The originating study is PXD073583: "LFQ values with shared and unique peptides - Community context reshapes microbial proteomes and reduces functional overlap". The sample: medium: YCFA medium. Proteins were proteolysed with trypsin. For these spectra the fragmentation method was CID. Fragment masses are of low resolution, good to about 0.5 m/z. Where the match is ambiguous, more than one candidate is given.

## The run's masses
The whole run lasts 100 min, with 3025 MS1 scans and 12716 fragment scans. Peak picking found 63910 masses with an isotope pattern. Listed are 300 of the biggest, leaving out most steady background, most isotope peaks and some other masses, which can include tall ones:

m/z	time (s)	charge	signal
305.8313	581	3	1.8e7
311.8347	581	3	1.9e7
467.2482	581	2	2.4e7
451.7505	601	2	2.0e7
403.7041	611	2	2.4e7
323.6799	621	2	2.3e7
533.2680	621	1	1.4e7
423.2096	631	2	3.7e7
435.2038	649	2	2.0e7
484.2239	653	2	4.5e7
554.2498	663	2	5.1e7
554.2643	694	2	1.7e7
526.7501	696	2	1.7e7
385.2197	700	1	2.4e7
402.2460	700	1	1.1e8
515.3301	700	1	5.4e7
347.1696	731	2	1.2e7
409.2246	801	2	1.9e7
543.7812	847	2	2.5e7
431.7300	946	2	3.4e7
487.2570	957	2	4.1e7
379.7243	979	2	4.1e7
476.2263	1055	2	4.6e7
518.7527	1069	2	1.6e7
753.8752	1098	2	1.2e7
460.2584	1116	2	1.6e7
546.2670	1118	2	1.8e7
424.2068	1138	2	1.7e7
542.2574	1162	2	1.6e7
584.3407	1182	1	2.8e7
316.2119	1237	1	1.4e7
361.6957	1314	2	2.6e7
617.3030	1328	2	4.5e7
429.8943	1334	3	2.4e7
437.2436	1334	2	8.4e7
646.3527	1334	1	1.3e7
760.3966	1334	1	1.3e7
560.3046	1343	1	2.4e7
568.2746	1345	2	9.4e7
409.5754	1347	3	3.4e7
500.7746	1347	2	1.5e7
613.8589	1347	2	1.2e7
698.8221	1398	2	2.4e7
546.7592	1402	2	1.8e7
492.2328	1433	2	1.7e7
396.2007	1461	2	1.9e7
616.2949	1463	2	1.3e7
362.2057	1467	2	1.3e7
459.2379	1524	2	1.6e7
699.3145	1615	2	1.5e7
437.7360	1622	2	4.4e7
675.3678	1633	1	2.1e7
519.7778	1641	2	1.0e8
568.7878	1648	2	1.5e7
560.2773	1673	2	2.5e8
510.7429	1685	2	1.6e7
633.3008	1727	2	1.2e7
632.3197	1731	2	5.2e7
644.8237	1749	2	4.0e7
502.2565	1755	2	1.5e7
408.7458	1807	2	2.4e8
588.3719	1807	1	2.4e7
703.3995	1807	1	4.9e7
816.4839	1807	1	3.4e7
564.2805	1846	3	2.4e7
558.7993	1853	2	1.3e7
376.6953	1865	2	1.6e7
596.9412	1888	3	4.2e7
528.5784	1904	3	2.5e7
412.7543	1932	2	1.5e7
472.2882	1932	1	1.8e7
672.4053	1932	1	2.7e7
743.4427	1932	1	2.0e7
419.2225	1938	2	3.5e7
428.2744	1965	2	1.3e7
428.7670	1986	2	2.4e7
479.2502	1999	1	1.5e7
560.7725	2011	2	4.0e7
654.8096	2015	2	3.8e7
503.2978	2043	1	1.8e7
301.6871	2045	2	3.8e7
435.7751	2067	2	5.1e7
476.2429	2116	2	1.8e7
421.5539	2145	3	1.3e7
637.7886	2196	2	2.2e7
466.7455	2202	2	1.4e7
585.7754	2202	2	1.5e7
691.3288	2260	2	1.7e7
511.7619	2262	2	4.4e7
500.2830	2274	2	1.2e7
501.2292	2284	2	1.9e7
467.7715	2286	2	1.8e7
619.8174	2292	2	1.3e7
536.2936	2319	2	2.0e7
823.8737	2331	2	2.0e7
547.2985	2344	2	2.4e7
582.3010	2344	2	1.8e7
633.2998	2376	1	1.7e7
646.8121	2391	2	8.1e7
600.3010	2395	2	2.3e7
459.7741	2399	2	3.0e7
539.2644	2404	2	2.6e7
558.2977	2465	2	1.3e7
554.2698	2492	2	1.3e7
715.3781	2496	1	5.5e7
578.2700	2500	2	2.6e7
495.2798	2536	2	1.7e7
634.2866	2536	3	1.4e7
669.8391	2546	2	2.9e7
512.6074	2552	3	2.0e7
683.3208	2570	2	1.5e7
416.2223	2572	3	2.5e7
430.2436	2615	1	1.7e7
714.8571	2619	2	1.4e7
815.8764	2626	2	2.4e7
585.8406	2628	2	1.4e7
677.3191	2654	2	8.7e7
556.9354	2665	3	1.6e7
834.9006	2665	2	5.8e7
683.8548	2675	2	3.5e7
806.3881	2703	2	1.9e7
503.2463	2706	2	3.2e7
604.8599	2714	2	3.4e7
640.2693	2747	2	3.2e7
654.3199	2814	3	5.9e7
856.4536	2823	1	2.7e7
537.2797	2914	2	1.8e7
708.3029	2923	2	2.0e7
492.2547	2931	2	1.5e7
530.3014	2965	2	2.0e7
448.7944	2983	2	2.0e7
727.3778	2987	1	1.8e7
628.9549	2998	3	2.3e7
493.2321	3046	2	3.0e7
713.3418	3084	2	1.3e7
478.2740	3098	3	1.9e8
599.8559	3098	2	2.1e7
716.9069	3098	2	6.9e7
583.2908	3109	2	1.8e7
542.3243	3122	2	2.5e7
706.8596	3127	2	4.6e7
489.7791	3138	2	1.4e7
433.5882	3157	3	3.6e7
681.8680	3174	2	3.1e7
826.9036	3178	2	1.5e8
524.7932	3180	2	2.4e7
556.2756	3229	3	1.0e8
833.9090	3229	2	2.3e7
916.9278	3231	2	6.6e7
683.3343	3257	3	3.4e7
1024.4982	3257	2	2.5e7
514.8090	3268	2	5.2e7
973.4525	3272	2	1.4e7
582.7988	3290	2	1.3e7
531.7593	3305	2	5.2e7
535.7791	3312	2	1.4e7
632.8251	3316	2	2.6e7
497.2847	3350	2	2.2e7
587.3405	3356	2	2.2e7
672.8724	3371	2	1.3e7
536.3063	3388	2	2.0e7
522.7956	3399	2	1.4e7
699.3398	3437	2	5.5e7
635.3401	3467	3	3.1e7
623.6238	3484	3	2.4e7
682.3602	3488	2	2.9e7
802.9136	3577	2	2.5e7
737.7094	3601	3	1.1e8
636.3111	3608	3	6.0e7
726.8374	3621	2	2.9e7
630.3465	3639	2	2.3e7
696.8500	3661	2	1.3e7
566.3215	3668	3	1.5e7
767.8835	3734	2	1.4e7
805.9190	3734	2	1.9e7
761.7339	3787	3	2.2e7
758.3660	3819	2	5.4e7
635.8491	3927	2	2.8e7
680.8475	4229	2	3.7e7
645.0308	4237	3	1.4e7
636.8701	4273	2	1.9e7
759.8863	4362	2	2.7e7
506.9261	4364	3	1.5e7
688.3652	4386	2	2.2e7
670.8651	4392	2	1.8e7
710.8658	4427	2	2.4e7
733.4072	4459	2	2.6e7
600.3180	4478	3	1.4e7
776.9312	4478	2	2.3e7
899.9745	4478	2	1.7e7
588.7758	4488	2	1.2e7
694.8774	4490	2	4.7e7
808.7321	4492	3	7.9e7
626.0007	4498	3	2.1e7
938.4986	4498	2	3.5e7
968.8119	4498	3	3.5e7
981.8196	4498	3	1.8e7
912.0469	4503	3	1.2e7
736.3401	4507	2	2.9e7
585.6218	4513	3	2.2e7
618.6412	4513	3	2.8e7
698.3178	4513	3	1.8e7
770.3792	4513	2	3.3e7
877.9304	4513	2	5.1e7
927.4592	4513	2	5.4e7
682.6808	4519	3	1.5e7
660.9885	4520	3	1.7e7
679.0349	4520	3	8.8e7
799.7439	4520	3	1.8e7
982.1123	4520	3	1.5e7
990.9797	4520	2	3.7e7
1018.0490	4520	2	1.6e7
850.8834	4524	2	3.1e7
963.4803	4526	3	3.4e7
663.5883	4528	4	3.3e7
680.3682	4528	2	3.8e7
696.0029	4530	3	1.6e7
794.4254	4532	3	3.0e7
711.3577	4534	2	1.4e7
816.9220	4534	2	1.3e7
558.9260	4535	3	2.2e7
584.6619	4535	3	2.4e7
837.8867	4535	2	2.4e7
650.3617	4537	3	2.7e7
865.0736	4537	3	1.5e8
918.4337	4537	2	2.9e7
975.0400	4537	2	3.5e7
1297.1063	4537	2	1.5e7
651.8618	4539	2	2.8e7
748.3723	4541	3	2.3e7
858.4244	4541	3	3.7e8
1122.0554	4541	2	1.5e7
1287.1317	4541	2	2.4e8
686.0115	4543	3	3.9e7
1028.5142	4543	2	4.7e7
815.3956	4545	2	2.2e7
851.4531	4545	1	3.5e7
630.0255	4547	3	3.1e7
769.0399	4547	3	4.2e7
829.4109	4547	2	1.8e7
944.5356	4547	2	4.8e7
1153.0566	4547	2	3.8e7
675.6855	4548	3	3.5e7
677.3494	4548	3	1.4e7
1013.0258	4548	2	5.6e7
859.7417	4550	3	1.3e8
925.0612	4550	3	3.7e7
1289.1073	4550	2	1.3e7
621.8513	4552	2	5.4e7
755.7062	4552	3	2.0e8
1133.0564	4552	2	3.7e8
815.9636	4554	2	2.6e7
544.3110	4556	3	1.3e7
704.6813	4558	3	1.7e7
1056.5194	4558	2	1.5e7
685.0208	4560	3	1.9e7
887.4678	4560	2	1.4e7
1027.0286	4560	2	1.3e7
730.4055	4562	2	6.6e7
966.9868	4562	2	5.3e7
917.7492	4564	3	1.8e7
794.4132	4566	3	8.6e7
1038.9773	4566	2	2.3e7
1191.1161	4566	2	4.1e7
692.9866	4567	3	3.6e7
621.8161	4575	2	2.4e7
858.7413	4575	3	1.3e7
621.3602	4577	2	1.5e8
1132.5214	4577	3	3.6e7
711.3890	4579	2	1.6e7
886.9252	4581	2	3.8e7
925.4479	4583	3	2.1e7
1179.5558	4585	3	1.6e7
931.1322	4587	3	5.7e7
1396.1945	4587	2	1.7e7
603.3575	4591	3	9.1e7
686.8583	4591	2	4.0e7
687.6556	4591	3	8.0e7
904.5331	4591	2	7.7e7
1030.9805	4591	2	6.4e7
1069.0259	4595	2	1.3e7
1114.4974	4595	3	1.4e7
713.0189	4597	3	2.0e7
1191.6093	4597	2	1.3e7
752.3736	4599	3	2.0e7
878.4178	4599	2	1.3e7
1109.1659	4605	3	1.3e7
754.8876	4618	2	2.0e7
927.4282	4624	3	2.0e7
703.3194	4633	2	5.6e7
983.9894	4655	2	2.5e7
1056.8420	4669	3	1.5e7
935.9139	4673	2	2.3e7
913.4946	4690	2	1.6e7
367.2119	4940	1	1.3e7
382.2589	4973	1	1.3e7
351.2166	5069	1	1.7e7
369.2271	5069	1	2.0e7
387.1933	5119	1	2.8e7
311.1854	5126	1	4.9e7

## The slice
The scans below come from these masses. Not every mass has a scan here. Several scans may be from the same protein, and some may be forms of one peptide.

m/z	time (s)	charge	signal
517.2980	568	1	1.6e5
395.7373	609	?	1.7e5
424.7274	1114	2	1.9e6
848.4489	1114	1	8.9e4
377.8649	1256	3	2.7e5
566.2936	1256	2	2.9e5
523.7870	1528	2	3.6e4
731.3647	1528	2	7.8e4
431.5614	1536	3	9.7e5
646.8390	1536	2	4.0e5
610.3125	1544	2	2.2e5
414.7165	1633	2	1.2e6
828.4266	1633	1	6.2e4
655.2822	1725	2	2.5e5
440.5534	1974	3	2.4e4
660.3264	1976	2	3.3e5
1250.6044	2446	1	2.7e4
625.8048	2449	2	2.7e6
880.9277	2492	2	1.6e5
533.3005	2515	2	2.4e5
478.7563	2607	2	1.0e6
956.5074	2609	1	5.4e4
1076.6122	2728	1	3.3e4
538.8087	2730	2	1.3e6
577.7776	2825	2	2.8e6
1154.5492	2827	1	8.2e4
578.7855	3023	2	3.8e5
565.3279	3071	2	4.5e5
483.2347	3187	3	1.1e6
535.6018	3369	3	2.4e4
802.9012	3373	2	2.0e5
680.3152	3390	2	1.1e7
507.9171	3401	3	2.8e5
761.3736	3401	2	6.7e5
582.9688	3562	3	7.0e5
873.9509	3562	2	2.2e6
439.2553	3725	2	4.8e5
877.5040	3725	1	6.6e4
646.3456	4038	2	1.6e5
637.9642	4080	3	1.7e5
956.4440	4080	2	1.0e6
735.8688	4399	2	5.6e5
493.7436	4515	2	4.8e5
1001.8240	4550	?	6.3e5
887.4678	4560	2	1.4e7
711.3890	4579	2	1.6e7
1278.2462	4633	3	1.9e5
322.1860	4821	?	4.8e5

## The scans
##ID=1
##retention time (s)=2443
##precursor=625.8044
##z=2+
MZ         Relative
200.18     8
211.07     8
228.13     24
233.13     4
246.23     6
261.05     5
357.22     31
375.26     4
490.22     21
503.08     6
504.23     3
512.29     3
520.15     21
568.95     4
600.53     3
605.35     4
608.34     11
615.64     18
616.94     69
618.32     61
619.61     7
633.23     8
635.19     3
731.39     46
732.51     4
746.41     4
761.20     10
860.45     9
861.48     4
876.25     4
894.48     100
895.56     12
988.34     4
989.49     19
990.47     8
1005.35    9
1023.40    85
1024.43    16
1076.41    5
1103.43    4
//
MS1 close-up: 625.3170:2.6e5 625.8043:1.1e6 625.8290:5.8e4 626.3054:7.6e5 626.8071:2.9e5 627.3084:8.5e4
Ions assigned:
246.23  y2 +AR
375.26  y3 +E
490.22  y4 +D
618.32  y5 +Q
731.39  y6 +I
894.48  y7 +Y
1023.40  y8 +E
512.29  y8++
568.95  y9++ +L
228.13  b2 +NL
357.22  b3 +E
520.15  b4 +Y
633.23  b5 +I
761.20  b6 +Q
1005.35  b8 +DE
1076.41  b9 +A
211.07  b2-NH3
503.08  b4-NH3
988.34  b8-NH3
200.18  a2
605.35  a5
616.94  precursor-H2O++
732.51  y6 iso1
895.56  y7 iso1
1024.43  y8 iso1
Ranked matches:
  NLEYIQDEAR [99%]
From: Cytosol non-specific dipeptidase (SAMN02745229_01501, A0A1M5YJ88, Butyrivibrio fibrisolvens)

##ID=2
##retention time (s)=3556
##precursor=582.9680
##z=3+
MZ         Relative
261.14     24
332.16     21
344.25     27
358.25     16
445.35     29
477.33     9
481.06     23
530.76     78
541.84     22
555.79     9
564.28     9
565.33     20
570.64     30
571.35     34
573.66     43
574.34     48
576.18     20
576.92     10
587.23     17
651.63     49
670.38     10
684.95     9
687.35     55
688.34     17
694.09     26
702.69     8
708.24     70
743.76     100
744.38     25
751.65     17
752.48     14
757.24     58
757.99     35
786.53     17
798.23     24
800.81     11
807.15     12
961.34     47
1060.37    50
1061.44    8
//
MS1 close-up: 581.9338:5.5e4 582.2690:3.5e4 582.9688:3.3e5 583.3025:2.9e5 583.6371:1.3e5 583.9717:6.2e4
Ions assigned:
261.14  y2 +NK
332.16  y3 +A
445.35  y4 +I
574.34  y5 +E
687.35  y6 +L
344.25  y6++
786.53  y7 +V
798.23  b7
961.34  b8 +Y
481.06  b8++
1060.37  b9 +V
530.76  b9++
587.23  b10++ +L
651.63  b11++ +E
708.24  b12++ +I
743.76  b13++ +A
800.81  b14++ +N
670.38  y6-NH3
576.92  precursor-H2O+++
688.34  y6 iso1
1061.44  b9 iso1
Ranked matches:
  LPTDQNEYVLEIANK [99%]
From: Uncharacterized protein (SAMN02745229_04058, A0A1M6GAR0, Butyrivibrio fibrisolvens)

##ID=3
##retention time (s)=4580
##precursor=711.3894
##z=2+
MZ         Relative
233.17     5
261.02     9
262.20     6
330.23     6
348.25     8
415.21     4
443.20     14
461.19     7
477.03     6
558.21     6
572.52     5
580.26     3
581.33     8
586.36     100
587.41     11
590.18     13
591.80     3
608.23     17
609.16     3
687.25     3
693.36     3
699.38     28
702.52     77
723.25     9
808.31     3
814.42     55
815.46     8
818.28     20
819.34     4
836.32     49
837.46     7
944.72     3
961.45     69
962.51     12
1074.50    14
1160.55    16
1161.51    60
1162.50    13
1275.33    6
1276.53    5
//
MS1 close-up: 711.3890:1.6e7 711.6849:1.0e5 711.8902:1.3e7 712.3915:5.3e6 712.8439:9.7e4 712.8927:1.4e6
Ions assigned:
586.36  y5
699.38  y6 +I
814.42  y7 +D
961.45  y8 +F
1074.50  y9 +L
1161.51  y10 +S
581.33  y10++
261.02  b2 +FL
348.25  b3 +S
461.19  b4 +L
608.23  b5 +F
723.25  b6 +D
836.32  b7 +I
1160.55  b10 +PNL
330.23  b3-H2O
443.20  b4-H2O
590.18  b5-H2O
818.28  b7-H2O
233.17  a2
580.26  a5
808.31  a7
702.52  precursor-H2O++
587.41  y5 iso1
609.16  b5 iso1
815.46  y7 iso1
819.34  b7-H2O iso1
837.46  b7 iso1
962.51  y8 iso1
1162.50  y10 iso1
Ranked matches:
  FLSLFDIPNLDK [99%]
From: Uncharacterized protein (SAMN02745229_04058, A0A1M6GAR0, Butyrivibrio fibrisolvens)

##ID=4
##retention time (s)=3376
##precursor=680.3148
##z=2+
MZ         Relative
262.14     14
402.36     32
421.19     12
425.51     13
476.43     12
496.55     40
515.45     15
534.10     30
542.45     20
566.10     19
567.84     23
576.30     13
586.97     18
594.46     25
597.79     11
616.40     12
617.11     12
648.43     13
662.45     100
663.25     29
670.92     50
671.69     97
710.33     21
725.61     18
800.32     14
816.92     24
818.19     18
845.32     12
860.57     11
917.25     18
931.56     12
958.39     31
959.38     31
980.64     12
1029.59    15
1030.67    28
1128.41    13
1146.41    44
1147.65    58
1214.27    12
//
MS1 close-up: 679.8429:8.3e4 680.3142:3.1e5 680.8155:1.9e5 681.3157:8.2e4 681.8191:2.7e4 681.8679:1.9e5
Ions assigned: no assignments
Ranked matches: unassigned

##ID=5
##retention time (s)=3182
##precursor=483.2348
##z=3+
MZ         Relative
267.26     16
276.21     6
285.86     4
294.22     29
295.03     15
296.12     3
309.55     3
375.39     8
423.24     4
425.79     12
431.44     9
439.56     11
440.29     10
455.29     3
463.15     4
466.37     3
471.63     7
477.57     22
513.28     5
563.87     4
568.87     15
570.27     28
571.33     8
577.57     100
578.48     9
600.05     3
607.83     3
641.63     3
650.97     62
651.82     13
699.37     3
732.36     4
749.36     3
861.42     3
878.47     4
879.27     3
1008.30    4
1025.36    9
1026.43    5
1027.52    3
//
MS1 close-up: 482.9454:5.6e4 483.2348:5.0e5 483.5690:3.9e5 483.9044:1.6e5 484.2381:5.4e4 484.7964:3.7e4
Ions assigned:
294.22  y2 +FK
570.27  y4 +YL
285.86  y4++
463.15  b4
878.47  b7 +HDY
439.56  b7++
577.57  b9++ +YL
276.21  y2-H2O
568.87  b9-H2O++
650.97  y10-H2O++ or b10++
477.57  precursor-H2O+++
571.33  y4 iso1
Ranked matches:
  ESVFHDYYLFK [40%]

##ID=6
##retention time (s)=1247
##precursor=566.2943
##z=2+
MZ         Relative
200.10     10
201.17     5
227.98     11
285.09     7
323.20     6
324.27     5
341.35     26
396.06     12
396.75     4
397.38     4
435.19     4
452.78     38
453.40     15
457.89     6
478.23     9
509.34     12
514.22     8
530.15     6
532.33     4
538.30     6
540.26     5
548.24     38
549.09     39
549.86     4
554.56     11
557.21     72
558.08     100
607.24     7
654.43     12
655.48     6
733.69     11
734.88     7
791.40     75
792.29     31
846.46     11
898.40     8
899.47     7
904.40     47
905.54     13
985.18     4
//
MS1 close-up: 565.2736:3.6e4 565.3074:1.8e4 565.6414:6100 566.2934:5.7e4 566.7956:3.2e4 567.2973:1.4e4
Ions assigned:
397.38  y3 +YSK
654.43  y5 +EQ
791.40  y6 +H
396.06  y6++
904.40  y7 +I
452.78  y7++
509.34  y8++ +L
227.98  b2 +NL
341.35  b3 +I
478.23  b4 +H
607.24  b5 +E
898.40  b7 +QY
323.20  b3-H2O
200.10  a2
557.21  precursor-H2O++
558.08  precursor-NH3++
655.48  y5 iso1
792.29  y6 iso1
905.54  y7 iso1
Ranked matches:
  NLIHEQYSK [99%]
From: ABC-type glycerol-3-phosphate transport system, substrate-binding protein (SAMN02745229_03866, A0A1M6F844, Butyrivibrio fibrisolvens)

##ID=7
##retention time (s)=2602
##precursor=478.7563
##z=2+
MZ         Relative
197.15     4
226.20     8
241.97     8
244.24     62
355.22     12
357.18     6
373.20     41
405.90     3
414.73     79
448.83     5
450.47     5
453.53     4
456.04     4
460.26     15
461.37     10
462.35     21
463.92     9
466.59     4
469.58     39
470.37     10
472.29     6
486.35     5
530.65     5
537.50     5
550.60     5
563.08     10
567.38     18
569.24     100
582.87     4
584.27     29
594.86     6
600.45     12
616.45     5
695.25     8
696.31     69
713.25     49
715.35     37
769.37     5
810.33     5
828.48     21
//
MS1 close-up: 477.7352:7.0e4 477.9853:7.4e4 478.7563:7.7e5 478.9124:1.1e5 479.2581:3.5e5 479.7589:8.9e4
Ions assigned:
244.24  y2 +PK
373.20  y3 +E
486.35  y4 +L
600.45  y5 +N
715.35  y6 +D
828.48  y7 +L
414.73  y7++
450.47  y8++ +A
357.18  b4
584.27  b6 +NL
713.25  b7 +E
810.33  b8 +P
226.20  y2-H2O
355.22  y3-H2O
695.25  b7-H2O
696.31  b7-NH3
469.58  precursor-H2O++
Ranked matches:
  GALDNLEPK [99%]
From: Cytosol non-specific dipeptidase (SAMN02745229_01501, A0A1M5YJ88, Butyrivibrio fibrisolvens)

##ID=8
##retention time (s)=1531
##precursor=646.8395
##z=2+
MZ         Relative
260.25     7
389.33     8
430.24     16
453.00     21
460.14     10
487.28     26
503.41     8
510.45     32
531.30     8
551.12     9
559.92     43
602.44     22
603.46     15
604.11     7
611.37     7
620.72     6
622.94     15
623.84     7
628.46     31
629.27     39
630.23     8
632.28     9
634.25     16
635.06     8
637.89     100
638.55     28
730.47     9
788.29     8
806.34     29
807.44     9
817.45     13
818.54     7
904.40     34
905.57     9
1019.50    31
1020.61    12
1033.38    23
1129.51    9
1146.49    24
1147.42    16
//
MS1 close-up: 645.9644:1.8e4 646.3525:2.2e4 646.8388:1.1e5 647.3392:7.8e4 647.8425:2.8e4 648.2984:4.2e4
Ions assigned:
260.25  y2 +LK
487.28  y4 +NL
602.44  y5 +D
730.47  y6 +K
817.45  y7 +S
904.40  y8 +S
453.00  y8++
1019.50  y9 +D
510.45  y9++
559.92  y10++ +V
389.33  b4
806.34  b8
1033.38  b10 +NL
1146.49  b11 +L
788.29  b8-H2O
1129.51  b11-NH3
637.89  precursor-H2O++
638.55  precursor-NH3++
807.44  b8 iso1
818.54  y7 iso1
905.57  y8 iso1
1020.61  y9 iso1
1147.42  b11 iso1
Ranked matches:
  SSVDSSKDNLLK [99%]
From: Cytosol non-specific dipeptidase (SAMN02745229_01501, A0A1M5YJ88, Butyrivibrio fibrisolvens)

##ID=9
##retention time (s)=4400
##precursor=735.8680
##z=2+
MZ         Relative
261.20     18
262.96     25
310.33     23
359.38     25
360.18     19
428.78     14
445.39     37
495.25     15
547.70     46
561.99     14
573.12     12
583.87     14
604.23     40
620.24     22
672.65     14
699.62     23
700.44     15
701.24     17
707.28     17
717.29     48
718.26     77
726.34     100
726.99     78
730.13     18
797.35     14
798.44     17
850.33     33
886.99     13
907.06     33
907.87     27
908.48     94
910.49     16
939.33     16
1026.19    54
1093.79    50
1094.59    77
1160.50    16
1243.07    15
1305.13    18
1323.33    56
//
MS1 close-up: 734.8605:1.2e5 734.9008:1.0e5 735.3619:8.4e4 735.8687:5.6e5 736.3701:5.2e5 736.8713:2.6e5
Ions assigned: no assignments
Ranked matches: unassigned

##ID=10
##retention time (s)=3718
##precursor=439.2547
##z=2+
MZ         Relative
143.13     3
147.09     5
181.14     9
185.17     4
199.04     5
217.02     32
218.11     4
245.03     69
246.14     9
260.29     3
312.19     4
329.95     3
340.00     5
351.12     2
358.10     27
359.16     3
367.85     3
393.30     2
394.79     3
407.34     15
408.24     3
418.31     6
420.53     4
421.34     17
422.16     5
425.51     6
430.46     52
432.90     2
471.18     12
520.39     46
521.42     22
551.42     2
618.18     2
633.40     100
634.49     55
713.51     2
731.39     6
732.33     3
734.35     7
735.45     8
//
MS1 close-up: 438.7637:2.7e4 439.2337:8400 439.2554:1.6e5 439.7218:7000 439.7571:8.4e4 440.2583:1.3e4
Ions assigned:
147.09  y1 +K
260.29  y2 +L
407.34  y3 +F
520.39  y4 +I
633.40  y5 +I
245.03  b2 +DE
358.10  b3 +I
471.18  b4 +I
618.18  b5 +F
731.39  b6 +L
713.51  b6-H2O
217.02  a2
430.46  precursor-H2O++
359.16  b3 iso1
408.24  y3 iso1
634.49  y5 iso1
732.33  b6 iso1
Ranked matches:
  DEIIFLK [90%]
From: Uncharacterized protein (SAMN02745229_04058, A0A1M6GAR0, Butyrivibrio fibrisolvens)

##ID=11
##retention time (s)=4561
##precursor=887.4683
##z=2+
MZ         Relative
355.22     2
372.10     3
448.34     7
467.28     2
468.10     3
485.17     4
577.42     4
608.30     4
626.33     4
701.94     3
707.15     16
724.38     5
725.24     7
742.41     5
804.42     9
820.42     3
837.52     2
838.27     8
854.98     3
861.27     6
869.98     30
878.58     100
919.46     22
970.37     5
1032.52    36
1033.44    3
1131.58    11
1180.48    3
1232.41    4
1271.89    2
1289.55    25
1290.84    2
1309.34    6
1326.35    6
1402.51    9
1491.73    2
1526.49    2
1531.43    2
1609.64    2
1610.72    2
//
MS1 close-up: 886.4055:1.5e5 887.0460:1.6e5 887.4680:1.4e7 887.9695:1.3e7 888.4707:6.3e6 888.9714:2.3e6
Ions assigned:
448.34  y4
577.42  y5 +E
804.42  y7 +NL
919.46  y8 +D
1032.52  y9 +I
1131.58  y10 +V
1289.55  y12 +GT
1402.51  y13 +I
701.94  y13++
372.10  b3 +QNE
485.17  b4 +I
742.41  b7 +GTV
970.37  b9 +ID
355.22  b3-NH3
467.28  b4-H2O
468.10  b4-NH3
626.33  b6-NH3
724.38  b7-H2O
725.24  b7-NH3
837.52  b8-H2O
838.27  b8-NH3
1180.48  b11-NH3
1609.64  b15-H2O
878.58  precursor-H2O++
1033.44  y9 iso1
Ranked matches:
  QNEIGTVIDNLESLTK [99%]
From: Uncharacterized protein (SAMN02745229_04058, A0A1M6GAR0, Butyrivibrio fibrisolvens)

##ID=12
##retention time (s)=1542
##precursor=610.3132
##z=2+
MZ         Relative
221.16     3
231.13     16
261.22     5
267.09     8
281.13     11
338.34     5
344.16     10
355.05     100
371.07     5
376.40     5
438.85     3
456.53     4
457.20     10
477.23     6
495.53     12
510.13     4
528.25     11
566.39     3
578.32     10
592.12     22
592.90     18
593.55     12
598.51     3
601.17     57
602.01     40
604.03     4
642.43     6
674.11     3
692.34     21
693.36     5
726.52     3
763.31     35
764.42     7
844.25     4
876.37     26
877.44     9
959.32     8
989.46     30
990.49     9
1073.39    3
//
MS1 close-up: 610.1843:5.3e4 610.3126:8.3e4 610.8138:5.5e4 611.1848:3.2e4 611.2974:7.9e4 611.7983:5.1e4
Ions assigned:
261.22  y2 +NK
477.23  y4 +TD
578.32  y5 +T
692.34  y6 +N
763.31  y7 +A
876.37  y8 +I
438.85  y8++
989.46  y9 +I
495.53  y9++
231.13  b2 +TE
344.16  b3 +I
457.20  b4 +I
528.25  b5 +A
642.43  b6 +N
959.32  b9 +TTD
1073.39  b10 +N
510.13  b5-H2O
601.17  precursor-H2O++
693.36  y6 iso1
764.42  y7 iso1
877.44  y8 iso1
990.49  y9 iso1
Ranked matches:
  TEIIANTTDNK [99%]
From: Uncharacterized protein (SAMN02745229_01928, A0A1M5Z2K8, Butyrivibrio fibrisolvens)

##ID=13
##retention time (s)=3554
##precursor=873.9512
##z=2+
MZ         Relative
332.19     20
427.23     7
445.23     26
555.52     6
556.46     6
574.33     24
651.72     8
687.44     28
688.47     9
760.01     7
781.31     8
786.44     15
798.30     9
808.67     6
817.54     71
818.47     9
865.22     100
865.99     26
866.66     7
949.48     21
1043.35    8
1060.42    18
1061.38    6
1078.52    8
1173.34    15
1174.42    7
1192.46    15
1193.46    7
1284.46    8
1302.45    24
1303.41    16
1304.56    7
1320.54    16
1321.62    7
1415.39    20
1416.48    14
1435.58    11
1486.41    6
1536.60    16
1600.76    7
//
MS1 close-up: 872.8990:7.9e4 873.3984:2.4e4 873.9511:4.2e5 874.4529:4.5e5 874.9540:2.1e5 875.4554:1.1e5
The same neutral mass as scan 2, at another charge and at about the same time. Recurring here: scan 2's b7, b9, y3, y4, y5, y6 and y7.
Ions assigned:
332.19  y3 +ANK
445.23  y4 +I
574.33  y5 +E
687.44  y6 +L
786.44  y7 +V
949.48  y8 +Y
1078.52  y9 +E
1192.46  y10 +N
1320.54  y11 +Q
1435.58  y12 +D
1536.60  y13 +T
817.54  y14++ +P
798.30  b7
1060.42  b9 +YV
1173.34  b10 +L
1302.45  b11 +E
1600.76  b14 +IAN
760.01  y13-H2O++
781.31  b7-NH3
1043.35  b9-NH3
1284.46  b11-H2O
865.22  precursor-H2O++
688.47  y6 iso1
1061.38  b9 iso1
1193.46  y10 iso1
1303.41  b11 iso1
1321.62  y11 iso1
Ranked matches:
  LPTDQNEYVLEIANK [99%]
From: Uncharacterized protein (SAMN02745229_04058, A0A1M6GAR0, Butyrivibrio fibrisolvens)

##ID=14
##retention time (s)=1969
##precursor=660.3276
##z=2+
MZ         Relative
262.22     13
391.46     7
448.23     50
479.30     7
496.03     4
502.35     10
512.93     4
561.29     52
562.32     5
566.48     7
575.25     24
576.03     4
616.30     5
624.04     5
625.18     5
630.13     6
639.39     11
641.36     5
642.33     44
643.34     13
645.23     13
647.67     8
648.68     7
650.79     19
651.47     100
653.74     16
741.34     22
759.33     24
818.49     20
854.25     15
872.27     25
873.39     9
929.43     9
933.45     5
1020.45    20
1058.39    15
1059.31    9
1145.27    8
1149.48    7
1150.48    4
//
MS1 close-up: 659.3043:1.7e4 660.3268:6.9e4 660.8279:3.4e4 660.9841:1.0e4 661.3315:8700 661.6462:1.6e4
Ions assigned:
262.22  y2 +SR
448.23  y4 +GE
561.29  y5 +L
818.49  y8 +GTV
933.45  y9 +D
1020.45  y10 +S
1149.48  y11 +E
575.25  y11++
502.35  b5
759.33  b8 +GTV
872.27  b9 +L
929.43  b10 +G
1058.39  b11 +E
1145.27  b12 +S
566.48  y11-H2O++
642.33  b7-H2O
741.34  b8-H2O
854.25  b9-H2O
651.47  precursor-H2O++
562.32  y5 iso1
643.34  b7-H2O iso1
873.39  b9 iso1
1059.31  b11 iso1
1150.48  y11 iso1
Ranked matches:
  AVESDGTVLGESR [99%]
From: Uncharacterized protein (SAMN02745229_01928, A0A1M5Z2K8, Butyrivibrio fibrisolvens)

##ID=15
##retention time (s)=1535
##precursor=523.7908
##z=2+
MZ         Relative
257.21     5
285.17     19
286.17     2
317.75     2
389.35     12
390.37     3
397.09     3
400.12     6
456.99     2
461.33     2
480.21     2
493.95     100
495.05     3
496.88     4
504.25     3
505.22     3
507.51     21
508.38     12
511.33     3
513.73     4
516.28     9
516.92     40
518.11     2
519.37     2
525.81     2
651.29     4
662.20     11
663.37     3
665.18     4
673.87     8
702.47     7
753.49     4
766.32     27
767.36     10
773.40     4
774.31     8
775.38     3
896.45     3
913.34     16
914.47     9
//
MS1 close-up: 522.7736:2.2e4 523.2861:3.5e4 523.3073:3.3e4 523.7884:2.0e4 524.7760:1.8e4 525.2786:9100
Ions assigned: no assignments
Ranked matches: unassigned

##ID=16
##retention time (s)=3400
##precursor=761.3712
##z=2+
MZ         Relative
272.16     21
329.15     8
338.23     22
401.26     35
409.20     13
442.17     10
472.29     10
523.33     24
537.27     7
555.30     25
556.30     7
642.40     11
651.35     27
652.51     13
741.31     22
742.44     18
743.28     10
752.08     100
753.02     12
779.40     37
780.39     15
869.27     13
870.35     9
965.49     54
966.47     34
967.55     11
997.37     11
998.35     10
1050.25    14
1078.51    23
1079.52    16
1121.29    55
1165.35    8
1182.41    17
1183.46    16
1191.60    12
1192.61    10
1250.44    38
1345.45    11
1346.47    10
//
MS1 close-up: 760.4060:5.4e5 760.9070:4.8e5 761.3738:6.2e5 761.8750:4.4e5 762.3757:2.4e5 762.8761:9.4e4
Ions assigned:
272.16  y2 +PR
401.26  y3 +E
472.29  y4 +A
642.40  y6 +GI
1165.35  y11
1050.25  b11
1121.29  b12 +A
1250.44  b13 +E
329.15  a4
752.08  precursor-H2O++
Ranked matches:
  GDAIYAMSAGIAEPR [90%]
From: ABC-type glycerol-3-phosphate transport system, substrate-binding protein (SAMN02745229_03866, A0A1M6F844, Butyrivibrio fibrisolvens)

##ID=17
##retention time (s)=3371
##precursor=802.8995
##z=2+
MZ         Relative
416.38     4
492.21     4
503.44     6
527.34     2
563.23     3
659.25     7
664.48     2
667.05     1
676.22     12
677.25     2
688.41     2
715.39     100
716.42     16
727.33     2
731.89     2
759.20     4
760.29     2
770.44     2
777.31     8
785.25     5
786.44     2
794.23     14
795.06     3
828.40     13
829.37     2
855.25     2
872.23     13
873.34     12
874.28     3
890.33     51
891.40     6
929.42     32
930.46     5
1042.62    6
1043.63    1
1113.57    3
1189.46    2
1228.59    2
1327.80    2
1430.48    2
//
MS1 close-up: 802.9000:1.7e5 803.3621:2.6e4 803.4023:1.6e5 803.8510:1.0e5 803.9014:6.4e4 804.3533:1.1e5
Ions assigned:
416.38  y4
503.44  y5 +S
715.39  y7 +PD
828.40  y8 +L
929.42  y9 +T
1042.62  y10 +I
1113.57  y11 +A
1228.59  y12 +D
1327.80  y13 +V
492.21  b4
563.23  b5 +A
676.22  b6 +I
777.31  b7 +T
890.33  b8 +L
1189.46  b11 +PDS
659.25  b6-NH3
759.20  b7-H2O
872.23  b8-H2O
677.25  b6 iso1
716.42  y7 iso1
829.37  y8 iso1
891.40  b8 iso1
930.46  y9 iso1
1043.63  y10 iso1
Ranked matches:
  YNVDAITLPDSPSGR [99%]
From: Homocysteine S-methyltransferase (SAMN02745229_00495, A0A1M5T5Z7, Butyrivibrio fibrisolvens)

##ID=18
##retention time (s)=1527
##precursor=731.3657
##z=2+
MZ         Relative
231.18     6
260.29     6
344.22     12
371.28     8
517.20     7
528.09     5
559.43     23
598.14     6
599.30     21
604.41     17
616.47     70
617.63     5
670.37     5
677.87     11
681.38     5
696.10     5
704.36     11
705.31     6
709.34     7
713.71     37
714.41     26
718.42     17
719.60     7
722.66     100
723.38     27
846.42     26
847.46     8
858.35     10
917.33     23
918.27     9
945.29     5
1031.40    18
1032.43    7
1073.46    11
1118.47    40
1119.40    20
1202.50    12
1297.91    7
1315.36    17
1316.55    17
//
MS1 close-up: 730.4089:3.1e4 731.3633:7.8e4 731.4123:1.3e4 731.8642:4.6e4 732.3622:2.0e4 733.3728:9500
Ions assigned:
260.29  y2 +LK
604.41  y5 +SQE
718.42  y6 +N
846.42  y7 +Q
917.33  y8 +A
1031.40  y9 +N
1118.47  y10 +S
231.18  b2 +TE
344.22  b3 +L
858.35  b8
945.29  b9 +S
1073.46  b10 +Q
1202.50  b11 +E
1315.36  b12 +L
371.28  y3-H2O
528.09  b5-NH3
598.14  b6-H2O
599.30  b6-NH3
616.47  y11++ or b6
722.66  precursor-H2O++
719.60  y6 iso1
847.46  y7 iso1
918.27  y8 iso1
1032.43  y9 iso1
1119.40  y10 iso1
1316.55  b12 iso1
Ranked matches:
  TELSNAQNSQELK [99%]
From: Multidrug resistance efflux pump (SAMN02745229_00977, A0A1M5WAN8, Butyrivibrio fibrisolvens)

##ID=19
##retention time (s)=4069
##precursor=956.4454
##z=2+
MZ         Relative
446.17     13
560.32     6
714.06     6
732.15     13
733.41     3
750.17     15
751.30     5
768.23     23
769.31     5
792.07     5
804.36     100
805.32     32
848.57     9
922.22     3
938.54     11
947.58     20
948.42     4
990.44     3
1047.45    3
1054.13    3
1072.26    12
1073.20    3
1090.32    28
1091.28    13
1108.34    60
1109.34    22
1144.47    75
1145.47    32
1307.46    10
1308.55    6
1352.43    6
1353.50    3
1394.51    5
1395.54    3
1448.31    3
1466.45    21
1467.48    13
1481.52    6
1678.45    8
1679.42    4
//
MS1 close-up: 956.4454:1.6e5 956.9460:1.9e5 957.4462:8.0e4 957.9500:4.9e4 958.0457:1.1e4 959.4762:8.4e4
Ions assigned:
446.17  y4
560.32  y5 +N
804.36  y7 +PF
990.44  y8 +W
1047.45  y9 +G
1144.47  y10 +P
1307.46  y11 +Y
1394.51  y12 +S
1481.52  y13 +S
792.07  y14++ +T
848.57  y15++ +I
768.23  b7
922.22  b9 +PG
1108.34  b10 +W
1352.43  b12 +PF
1466.45  b13 +N
732.15  y13-H2O++
750.17  b7-H2O
1090.32  b10-H2O
1448.31  b13-H2O
947.58  precursor-H2O++
751.30  b7-H2O iso1
769.31  b7 iso1
805.32  y7 iso1
1091.28  b10-H2O iso1
1109.34  b10 iso1
1145.47  y10 iso1
1308.55  y11 iso1
1353.50  b12 iso1
1395.54  y12 iso1
1467.48  b13 iso1
Ranked matches:
  SEITSSYPGWPFNPDSK [99%]
From: Cytosol non-specific dipeptidase (SAMN02745229_01501, A0A1M5YJ88, Butyrivibrio fibrisolvens)

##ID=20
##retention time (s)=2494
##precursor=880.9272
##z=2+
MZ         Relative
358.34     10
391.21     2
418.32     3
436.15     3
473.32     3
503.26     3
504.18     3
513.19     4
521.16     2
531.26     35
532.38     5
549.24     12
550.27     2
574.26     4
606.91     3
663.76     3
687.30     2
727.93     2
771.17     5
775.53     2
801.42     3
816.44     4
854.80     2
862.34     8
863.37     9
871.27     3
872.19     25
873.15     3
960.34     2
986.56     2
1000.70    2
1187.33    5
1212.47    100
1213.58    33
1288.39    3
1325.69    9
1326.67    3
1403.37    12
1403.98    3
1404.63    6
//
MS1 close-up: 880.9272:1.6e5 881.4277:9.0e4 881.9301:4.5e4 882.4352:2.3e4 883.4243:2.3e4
Ions assigned:
358.34  y3 +PNK
473.32  y4 +D
574.26  y5 +T
687.30  y6 +I
801.42  y7 +N
986.56  y9 +NA
1212.47  y11 +PE
606.91  y11++
1325.69  y12 +L
436.15  b5
549.24  b6 +L
775.53  b8 +PE
960.34  b10 +NA
1288.39  b13 +NIT
1403.37  b14 +D
418.32  b5-H2O
531.26  b6-H2O
871.27  b9-H2O
521.16  a6
532.38  b6-H2O iso1
550.27  b6 iso1
1213.58  y11 iso1
1326.67  y12 iso1
Ranked matches:
  YGSGALPENANITDPNK [99%]
From: Homocysteine S-methyltransferase (SAMN02745229_00495, A0A1M5T5Z7, Butyrivibrio fibrisolvens)

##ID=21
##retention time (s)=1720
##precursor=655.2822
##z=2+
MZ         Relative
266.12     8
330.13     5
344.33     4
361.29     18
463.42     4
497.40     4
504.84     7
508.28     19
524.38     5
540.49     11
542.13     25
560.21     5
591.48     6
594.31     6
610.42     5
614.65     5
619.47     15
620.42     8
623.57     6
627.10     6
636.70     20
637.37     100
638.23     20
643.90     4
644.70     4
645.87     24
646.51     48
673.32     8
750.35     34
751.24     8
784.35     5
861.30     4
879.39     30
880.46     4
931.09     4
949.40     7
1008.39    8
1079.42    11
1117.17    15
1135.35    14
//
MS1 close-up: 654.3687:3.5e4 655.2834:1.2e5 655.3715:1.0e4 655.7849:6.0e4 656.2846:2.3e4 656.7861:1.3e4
Ions assigned:
361.29  y3 +GER
508.28  y4 +M[+15.9949]
637.37  y5 +E
750.35  y6 +I
879.39  y7 +E
1008.39  y8 +E
504.84  y8++
1079.42  y9 +A
540.49  y9++
560.21  b5
673.32  b6 +I
949.40  b8 +EM[+15.9949]
1135.35  b10 +GE
861.30  y7-H2O
542.13  b5-H2O
784.35  b7-H2O
646.51  precursor-H2O++
638.23  y5 iso1
751.24  y6 iso1
880.46  y7 iso1
Ranked matches:
  ETAEEIEM[+15.9949]GER [99%]
From: Uncharacterized protein (SAMN02745229_01928, A0A1M5Z2K8, Butyrivibrio fibrisolvens)

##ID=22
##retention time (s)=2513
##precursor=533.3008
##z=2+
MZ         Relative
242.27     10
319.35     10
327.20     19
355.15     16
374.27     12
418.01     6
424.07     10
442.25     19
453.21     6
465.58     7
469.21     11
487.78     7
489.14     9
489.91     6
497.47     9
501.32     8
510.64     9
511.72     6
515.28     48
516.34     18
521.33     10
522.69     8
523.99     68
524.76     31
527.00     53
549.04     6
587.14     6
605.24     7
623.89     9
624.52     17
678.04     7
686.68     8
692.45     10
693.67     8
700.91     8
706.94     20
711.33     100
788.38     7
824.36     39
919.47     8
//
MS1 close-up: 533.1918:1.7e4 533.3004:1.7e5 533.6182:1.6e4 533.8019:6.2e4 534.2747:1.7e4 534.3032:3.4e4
Ions assigned:
374.27  y3 +NIK
624.52  y5 +YS
711.33  y6 +S
824.36  y7 +I
469.21  y8++ +L
242.27  b3 +AGL
355.15  b4 +I
442.25  b5 +S
605.24  b6 +Y
692.45  b7 +S
587.14  b6-H2O
788.38  b8-H2O
327.20  a4
523.99  precursor-H2O++
Ranked matches:
  AGLISYSNIK [99%]
From: Proline--tRNA ligase (proS, A0A1M5ZYE6, Butyrivibrio fibrisolvens)

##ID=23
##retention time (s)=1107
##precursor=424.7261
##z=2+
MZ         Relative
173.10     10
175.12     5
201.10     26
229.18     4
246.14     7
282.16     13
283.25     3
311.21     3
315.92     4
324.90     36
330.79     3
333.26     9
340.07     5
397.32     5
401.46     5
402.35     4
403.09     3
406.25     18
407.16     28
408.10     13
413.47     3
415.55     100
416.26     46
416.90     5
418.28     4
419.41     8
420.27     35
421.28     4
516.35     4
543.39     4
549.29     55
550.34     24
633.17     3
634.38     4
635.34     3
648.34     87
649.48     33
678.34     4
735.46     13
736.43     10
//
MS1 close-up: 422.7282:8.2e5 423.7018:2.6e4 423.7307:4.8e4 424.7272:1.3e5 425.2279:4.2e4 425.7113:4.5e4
Ions assigned:
175.12  y1 +R
246.14  y2 +A
333.26  y3 +S
420.27  y4 +S
549.29  y5 +E
648.34  y6 +V
324.90  y6++
735.46  y7 +S
201.10  b2 +LS
516.35  b5 +VES
229.18  y2-NH3
282.16  b3-H2O
173.10  a2
415.55  precursor-H2O++
421.28  y4 iso1
550.34  y5 iso1
649.48  y6 iso1
Ranked matches:
  LSVESSAR [99%]
From: Cytosol non-specific dipeptidase (SAMN02745229_01501, A0A1M5YJ88, Butyrivibrio fibrisolvens)

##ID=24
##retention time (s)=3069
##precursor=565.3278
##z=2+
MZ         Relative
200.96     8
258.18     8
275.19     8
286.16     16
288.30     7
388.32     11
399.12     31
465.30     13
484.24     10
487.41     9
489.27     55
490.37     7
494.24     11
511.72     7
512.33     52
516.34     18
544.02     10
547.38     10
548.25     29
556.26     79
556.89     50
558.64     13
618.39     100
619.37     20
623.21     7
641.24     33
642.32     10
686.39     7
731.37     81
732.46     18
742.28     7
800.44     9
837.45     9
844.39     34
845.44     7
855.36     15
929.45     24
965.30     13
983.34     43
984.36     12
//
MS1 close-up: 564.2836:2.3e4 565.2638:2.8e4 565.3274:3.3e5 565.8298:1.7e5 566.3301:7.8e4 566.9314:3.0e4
Ions assigned:
275.19  y2 +QK
388.32  y3 +I
489.27  y4 +T
618.39  y5 +E
731.37  y6 +L
844.39  y7 +L
487.41  y8++ +E
286.16  b3 +VGE
399.12  b4 +L
512.33  b5 +L
641.24  b6 +E
742.28  b7 +T
855.36  b8 +I
983.34  b9 +Q
494.24  b5-H2O
623.21  b6-H2O
837.45  b8-H2O
484.24  a5
258.18  a3 or y2-NH3
556.26  precursor-H2O++
490.37  y4 iso1
619.37  y5 iso1
642.32  b6 iso1
732.46  y6 iso1
845.44  y7 iso1
984.36  b9 iso1
Ranked matches:
  VGELLETIQK [99%]
From: Proline--tRNA ligase (proS, A0A1M5ZYE6, Butyrivibrio fibrisolvens)

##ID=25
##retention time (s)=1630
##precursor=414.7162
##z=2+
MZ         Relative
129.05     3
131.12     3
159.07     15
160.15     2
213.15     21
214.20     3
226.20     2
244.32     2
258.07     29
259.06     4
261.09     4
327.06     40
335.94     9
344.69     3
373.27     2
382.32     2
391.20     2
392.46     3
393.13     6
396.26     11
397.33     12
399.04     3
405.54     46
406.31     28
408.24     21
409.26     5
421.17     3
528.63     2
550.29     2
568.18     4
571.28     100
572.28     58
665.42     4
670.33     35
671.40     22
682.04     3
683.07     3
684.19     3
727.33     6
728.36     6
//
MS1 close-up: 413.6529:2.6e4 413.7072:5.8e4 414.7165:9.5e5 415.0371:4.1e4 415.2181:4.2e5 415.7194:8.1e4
Ions assigned:
261.09  y2 +NK
408.24  y3 +F
571.28  y4 +Y
670.33  y5 +V
335.94  y5++
727.33  y6 +G
159.07  b2 +TG
258.07  b3 +V
421.17  b4 +Y
568.18  b5 +F
129.05  y1-H2O
391.20  y3-NH3
550.29  b5-H2O
131.12  a2
405.54  precursor-H2O++
409.26  y3 iso1
Ranked matches:
  TGVYFNK [99%]
From: ABC-type glycerol-3-phosphate transport system, substrate-binding protein (SAMN02745229_03866, A0A1M6F844, Butyrivibrio fibrisolvens)

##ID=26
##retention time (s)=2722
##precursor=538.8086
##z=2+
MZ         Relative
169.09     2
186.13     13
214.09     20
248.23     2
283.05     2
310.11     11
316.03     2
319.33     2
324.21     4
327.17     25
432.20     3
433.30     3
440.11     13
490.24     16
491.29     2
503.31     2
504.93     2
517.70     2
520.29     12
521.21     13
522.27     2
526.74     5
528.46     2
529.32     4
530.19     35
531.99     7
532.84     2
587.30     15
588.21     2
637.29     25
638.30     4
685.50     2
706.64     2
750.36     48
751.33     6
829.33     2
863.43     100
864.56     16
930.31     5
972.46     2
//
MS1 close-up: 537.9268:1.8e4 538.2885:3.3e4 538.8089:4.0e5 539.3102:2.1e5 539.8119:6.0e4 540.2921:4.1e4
Ions assigned:
433.30  y4
490.24  y5 +G
637.29  y6 +F
750.36  y7 +I
863.43  y8 +I
432.20  y8++
214.09  b2 +NV
327.17  b3 +I
440.11  b4 +I
587.30  b5 +F
829.33  b8 +GNA
930.31  b9 +T
310.11  b3-NH3
186.13  a2
530.19  precursor-H2O++
491.29  y5 iso1
588.21  b5 iso1
638.30  y6 iso1
751.33  y7 iso1
864.56  y8 iso1
Ranked matches:
  NVIIFGNATK [99%]
From: Cytosol non-specific dipeptidase (SAMN02745229_01501, A0A1M5YJ88, Butyrivibrio fibrisolvens)

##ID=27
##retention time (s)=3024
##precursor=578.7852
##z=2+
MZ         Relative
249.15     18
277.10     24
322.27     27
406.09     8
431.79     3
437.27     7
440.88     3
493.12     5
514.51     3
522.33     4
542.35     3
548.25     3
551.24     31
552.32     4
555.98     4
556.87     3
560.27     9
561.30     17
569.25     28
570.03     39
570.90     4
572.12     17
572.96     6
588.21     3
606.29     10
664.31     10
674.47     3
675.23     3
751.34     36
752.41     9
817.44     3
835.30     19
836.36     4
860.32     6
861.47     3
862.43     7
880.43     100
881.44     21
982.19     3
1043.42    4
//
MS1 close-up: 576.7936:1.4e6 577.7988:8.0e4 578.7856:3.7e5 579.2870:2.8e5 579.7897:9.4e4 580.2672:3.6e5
Ions assigned:
322.27  y2 +FR
437.27  y3 +D
551.24  y4 +N
664.31  y5 +L
751.34  y6 +S
880.43  y7 +E
440.88  y7++
1043.42  y8 +Y
522.33  y8++
277.10  b2 +IY
406.09  b3 +E
493.12  b4 +S
606.29  b5 +L
835.30  b7 +ND
862.43  y7-H2O
588.21  b5-H2O
817.44  b7-H2O
249.15  a2
570.03  precursor-H2O++
552.32  y4 iso1
752.41  y6 iso1
836.36  b7 iso1
881.44  y7 iso1
Ranked matches:
  IYESLNDFR [99%]
From: Proline--tRNA ligase (proS, A0A1M5ZYE6, Butyrivibrio fibrisolvens)

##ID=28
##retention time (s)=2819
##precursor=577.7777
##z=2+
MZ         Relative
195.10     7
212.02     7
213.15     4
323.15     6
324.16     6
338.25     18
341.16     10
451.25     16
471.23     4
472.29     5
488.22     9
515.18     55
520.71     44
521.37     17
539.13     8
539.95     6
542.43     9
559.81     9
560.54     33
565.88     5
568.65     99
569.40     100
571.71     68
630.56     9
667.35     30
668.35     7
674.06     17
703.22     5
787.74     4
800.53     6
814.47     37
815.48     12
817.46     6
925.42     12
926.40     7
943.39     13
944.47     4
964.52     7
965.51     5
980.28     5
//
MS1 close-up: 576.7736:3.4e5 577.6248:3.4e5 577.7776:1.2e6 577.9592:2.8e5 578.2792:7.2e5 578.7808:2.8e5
Ions assigned:
338.25  y2 +YR
451.25  y3 +L
667.35  y5 +SE
814.47  y6 +F
943.39  y7 +E
472.29  y7++
520.71  y8++ +P
212.02  b2 +NP
341.16  b3 +E
488.22  b4 +F
817.46  b7 +SEL
925.42  y7-H2O
195.10  b2-NH3
323.15  b3-H2O
324.16  b3-NH3
471.23  b4-NH3
568.65  precursor-H2O++
668.35  y5 iso1
815.48  y6 iso1
944.47  y7 iso1
Ranked matches:
  NPEFSELYR [99%]
From: Uncharacterized protein (SAMN02745229_04058, A0A1M6GAR0, Butyrivibrio fibrisolvens)

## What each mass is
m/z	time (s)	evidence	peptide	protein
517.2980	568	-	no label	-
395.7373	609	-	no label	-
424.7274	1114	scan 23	LSVESSAR	Cytosol non-specific dipeptidase (A0A1M5YJ88)
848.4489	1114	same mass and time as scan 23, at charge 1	LSVESSAR	Cytosol non-specific dipeptidase (A0A1M5YJ88)
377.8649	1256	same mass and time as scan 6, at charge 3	NLIHEQYSK	ABC-type glycerol-3-phosphate transport system, substrate-binding protein (A0A1M6F844)
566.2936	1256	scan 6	NLIHEQYSK	ABC-type glycerol-3-phosphate transport system, substrate-binding protein (A0A1M6F844)
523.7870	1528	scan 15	no label	-
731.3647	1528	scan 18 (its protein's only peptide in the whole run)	TELSNAQNSQELK	Multidrug resistance efflux pump (A0A1M5WAN8) (rests on one peptide)
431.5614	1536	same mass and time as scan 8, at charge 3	SSVDSSKDNLLK	Cytosol non-specific dipeptidase (A0A1M5YJ88)
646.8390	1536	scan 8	SSVDSSKDNLLK	Cytosol non-specific dipeptidase (A0A1M5YJ88)
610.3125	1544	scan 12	TEIIANTTDNK	Uncharacterized protein (A0A1M5Z2K8)
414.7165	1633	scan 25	TGVYFNK	ABC-type glycerol-3-phosphate transport system, substrate-binding protein (A0A1M6F844)
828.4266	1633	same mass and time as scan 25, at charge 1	TGVYFNK	ABC-type glycerol-3-phosphate transport system, substrate-binding protein (A0A1M6F844)
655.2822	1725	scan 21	ETAEEIEM[+15.9949]GER	Uncharacterized protein (A0A1M5Z2K8)
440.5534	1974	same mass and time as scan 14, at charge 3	AVESDGTVLGESR	Uncharacterized protein (A0A1M5Z2K8)
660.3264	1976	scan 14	AVESDGTVLGESR	Uncharacterized protein (A0A1M5Z2K8)
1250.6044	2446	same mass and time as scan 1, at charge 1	NLEYIQDEAR	Cytosol non-specific dipeptidase (A0A1M5YJ88)
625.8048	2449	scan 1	NLEYIQDEAR	Cytosol non-specific dipeptidase (A0A1M5YJ88)
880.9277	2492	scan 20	YGSGALPENANITDPNK	Homocysteine S-methyltransferase (A0A1M5T5Z7)
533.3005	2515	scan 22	AGLISYSNIK	proS
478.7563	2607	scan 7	GALDNLEPK	Cytosol non-specific dipeptidase (A0A1M5YJ88)
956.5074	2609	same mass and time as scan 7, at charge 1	GALDNLEPK	Cytosol non-specific dipeptidase (A0A1M5YJ88)
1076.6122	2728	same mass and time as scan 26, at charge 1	NVIIFGNATK	Cytosol non-specific dipeptidase (A0A1M5YJ88)
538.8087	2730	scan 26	NVIIFGNATK	Cytosol non-specific dipeptidase (A0A1M5YJ88)
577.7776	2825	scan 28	NPEFSELYR	Uncharacterized protein (A0A1M6GAR0)
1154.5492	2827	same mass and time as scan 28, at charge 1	NPEFSELYR	Uncharacterized protein (A0A1M6GAR0)
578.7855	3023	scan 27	IYESLNDFR	proS
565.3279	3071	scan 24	VGELLETIQK	proS
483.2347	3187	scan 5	ESVFHDYYLFK (only a guess)	-
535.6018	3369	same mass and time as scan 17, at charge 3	YNVDAITLPDSPSGR	Homocysteine S-methyltransferase (A0A1M5T5Z7)
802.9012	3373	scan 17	YNVDAITLPDSPSGR	Homocysteine S-methyltransferase (A0A1M5T5Z7)
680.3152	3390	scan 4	no label	-
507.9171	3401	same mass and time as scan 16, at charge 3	GDAIYAMSAGIAEPR	ABC-type glycerol-3-phosphate transport system, substrate-binding protein (A0A1M6F844)
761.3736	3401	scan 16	GDAIYAMSAGIAEPR	ABC-type glycerol-3-phosphate transport system, substrate-binding protein (A0A1M6F844)
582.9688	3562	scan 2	LPTDQNEYVLEIANK	Uncharacterized protein (A0A1M6GAR0)
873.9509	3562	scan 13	LPTDQNEYVLEIANK	Uncharacterized protein (A0A1M6GAR0)
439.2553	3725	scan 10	DEIIFLK	Uncharacterized protein (A0A1M6GAR0)
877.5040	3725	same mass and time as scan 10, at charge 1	DEIIFLK	Uncharacterized protein (A0A1M6GAR0)
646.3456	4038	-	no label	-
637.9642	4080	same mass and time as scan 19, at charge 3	SEITSSYPGWPFNPDSK	Cytosol non-specific dipeptidase (A0A1M5YJ88)
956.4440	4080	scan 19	SEITSSYPGWPFNPDSK	Cytosol non-specific dipeptidase (A0A1M5YJ88)
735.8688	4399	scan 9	no label	-
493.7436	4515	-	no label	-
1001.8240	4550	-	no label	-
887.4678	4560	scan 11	QNEIGTVIDNLESLTK	Uncharacterized protein (A0A1M6GAR0)
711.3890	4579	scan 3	FLSLFDIPNLDK	Uncharacterized protein (A0A1M6GAR0)
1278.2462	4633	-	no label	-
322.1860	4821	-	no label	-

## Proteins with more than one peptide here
- Scans 1, 7, 8, 19, 23 and 26: 6 peptides of Cytosol non-specific dipeptidase (SAMN02745229_01501, A0A1M5YJ88, Butyrivibrio fibrisolvens). These scans cover residues 2-10, 44-63, 369-380, 393-409 and 466-473 of its 483 residues.
- Scans 2, 3, 10, 11, 13 and 28: 5 peptides of Uncharacterized protein (SAMN02745229_04058, A0A1M6GAR0, Butyrivibrio fibrisolvens). These scans cover residues 21-27, 122-130, 268-283, 445-456 and 468-482 of its 513 residues.
- Scans 6, 16 and 25: 3 peptides of ABC-type glycerol-3-phosphate transport system, substrate-binding protein (SAMN02745229_03866, A0A1M6F844, Butyrivibrio fibrisolvens). These scans cover residues 184-214 of its 490 residues.
- Scans 12, 14 and 21: 3 peptides of Uncharacterized protein (SAMN02745229_01928, A0A1M5Z2K8, Butyrivibrio fibrisolvens). These scans cover residues 90-100, 151-161 and 392-404 of its 424 residues.
- Scans 17 and 20: 2 peptides of Homocysteine S-methyltransferase (SAMN02745229_00495, A0A1M5T5Z7, Butyrivibrio fibrisolvens). These scans cover residues 26-42 and 364-378 of its 612 residues.
- Scans 22, 24 and 27: 3 peptides of Proline--tRNA ligase (proS, A0A1M5ZYE6, Butyrivibrio fibrisolvens). These scans cover residues 30-39, 314-322 and 382-391 of its 478 residues.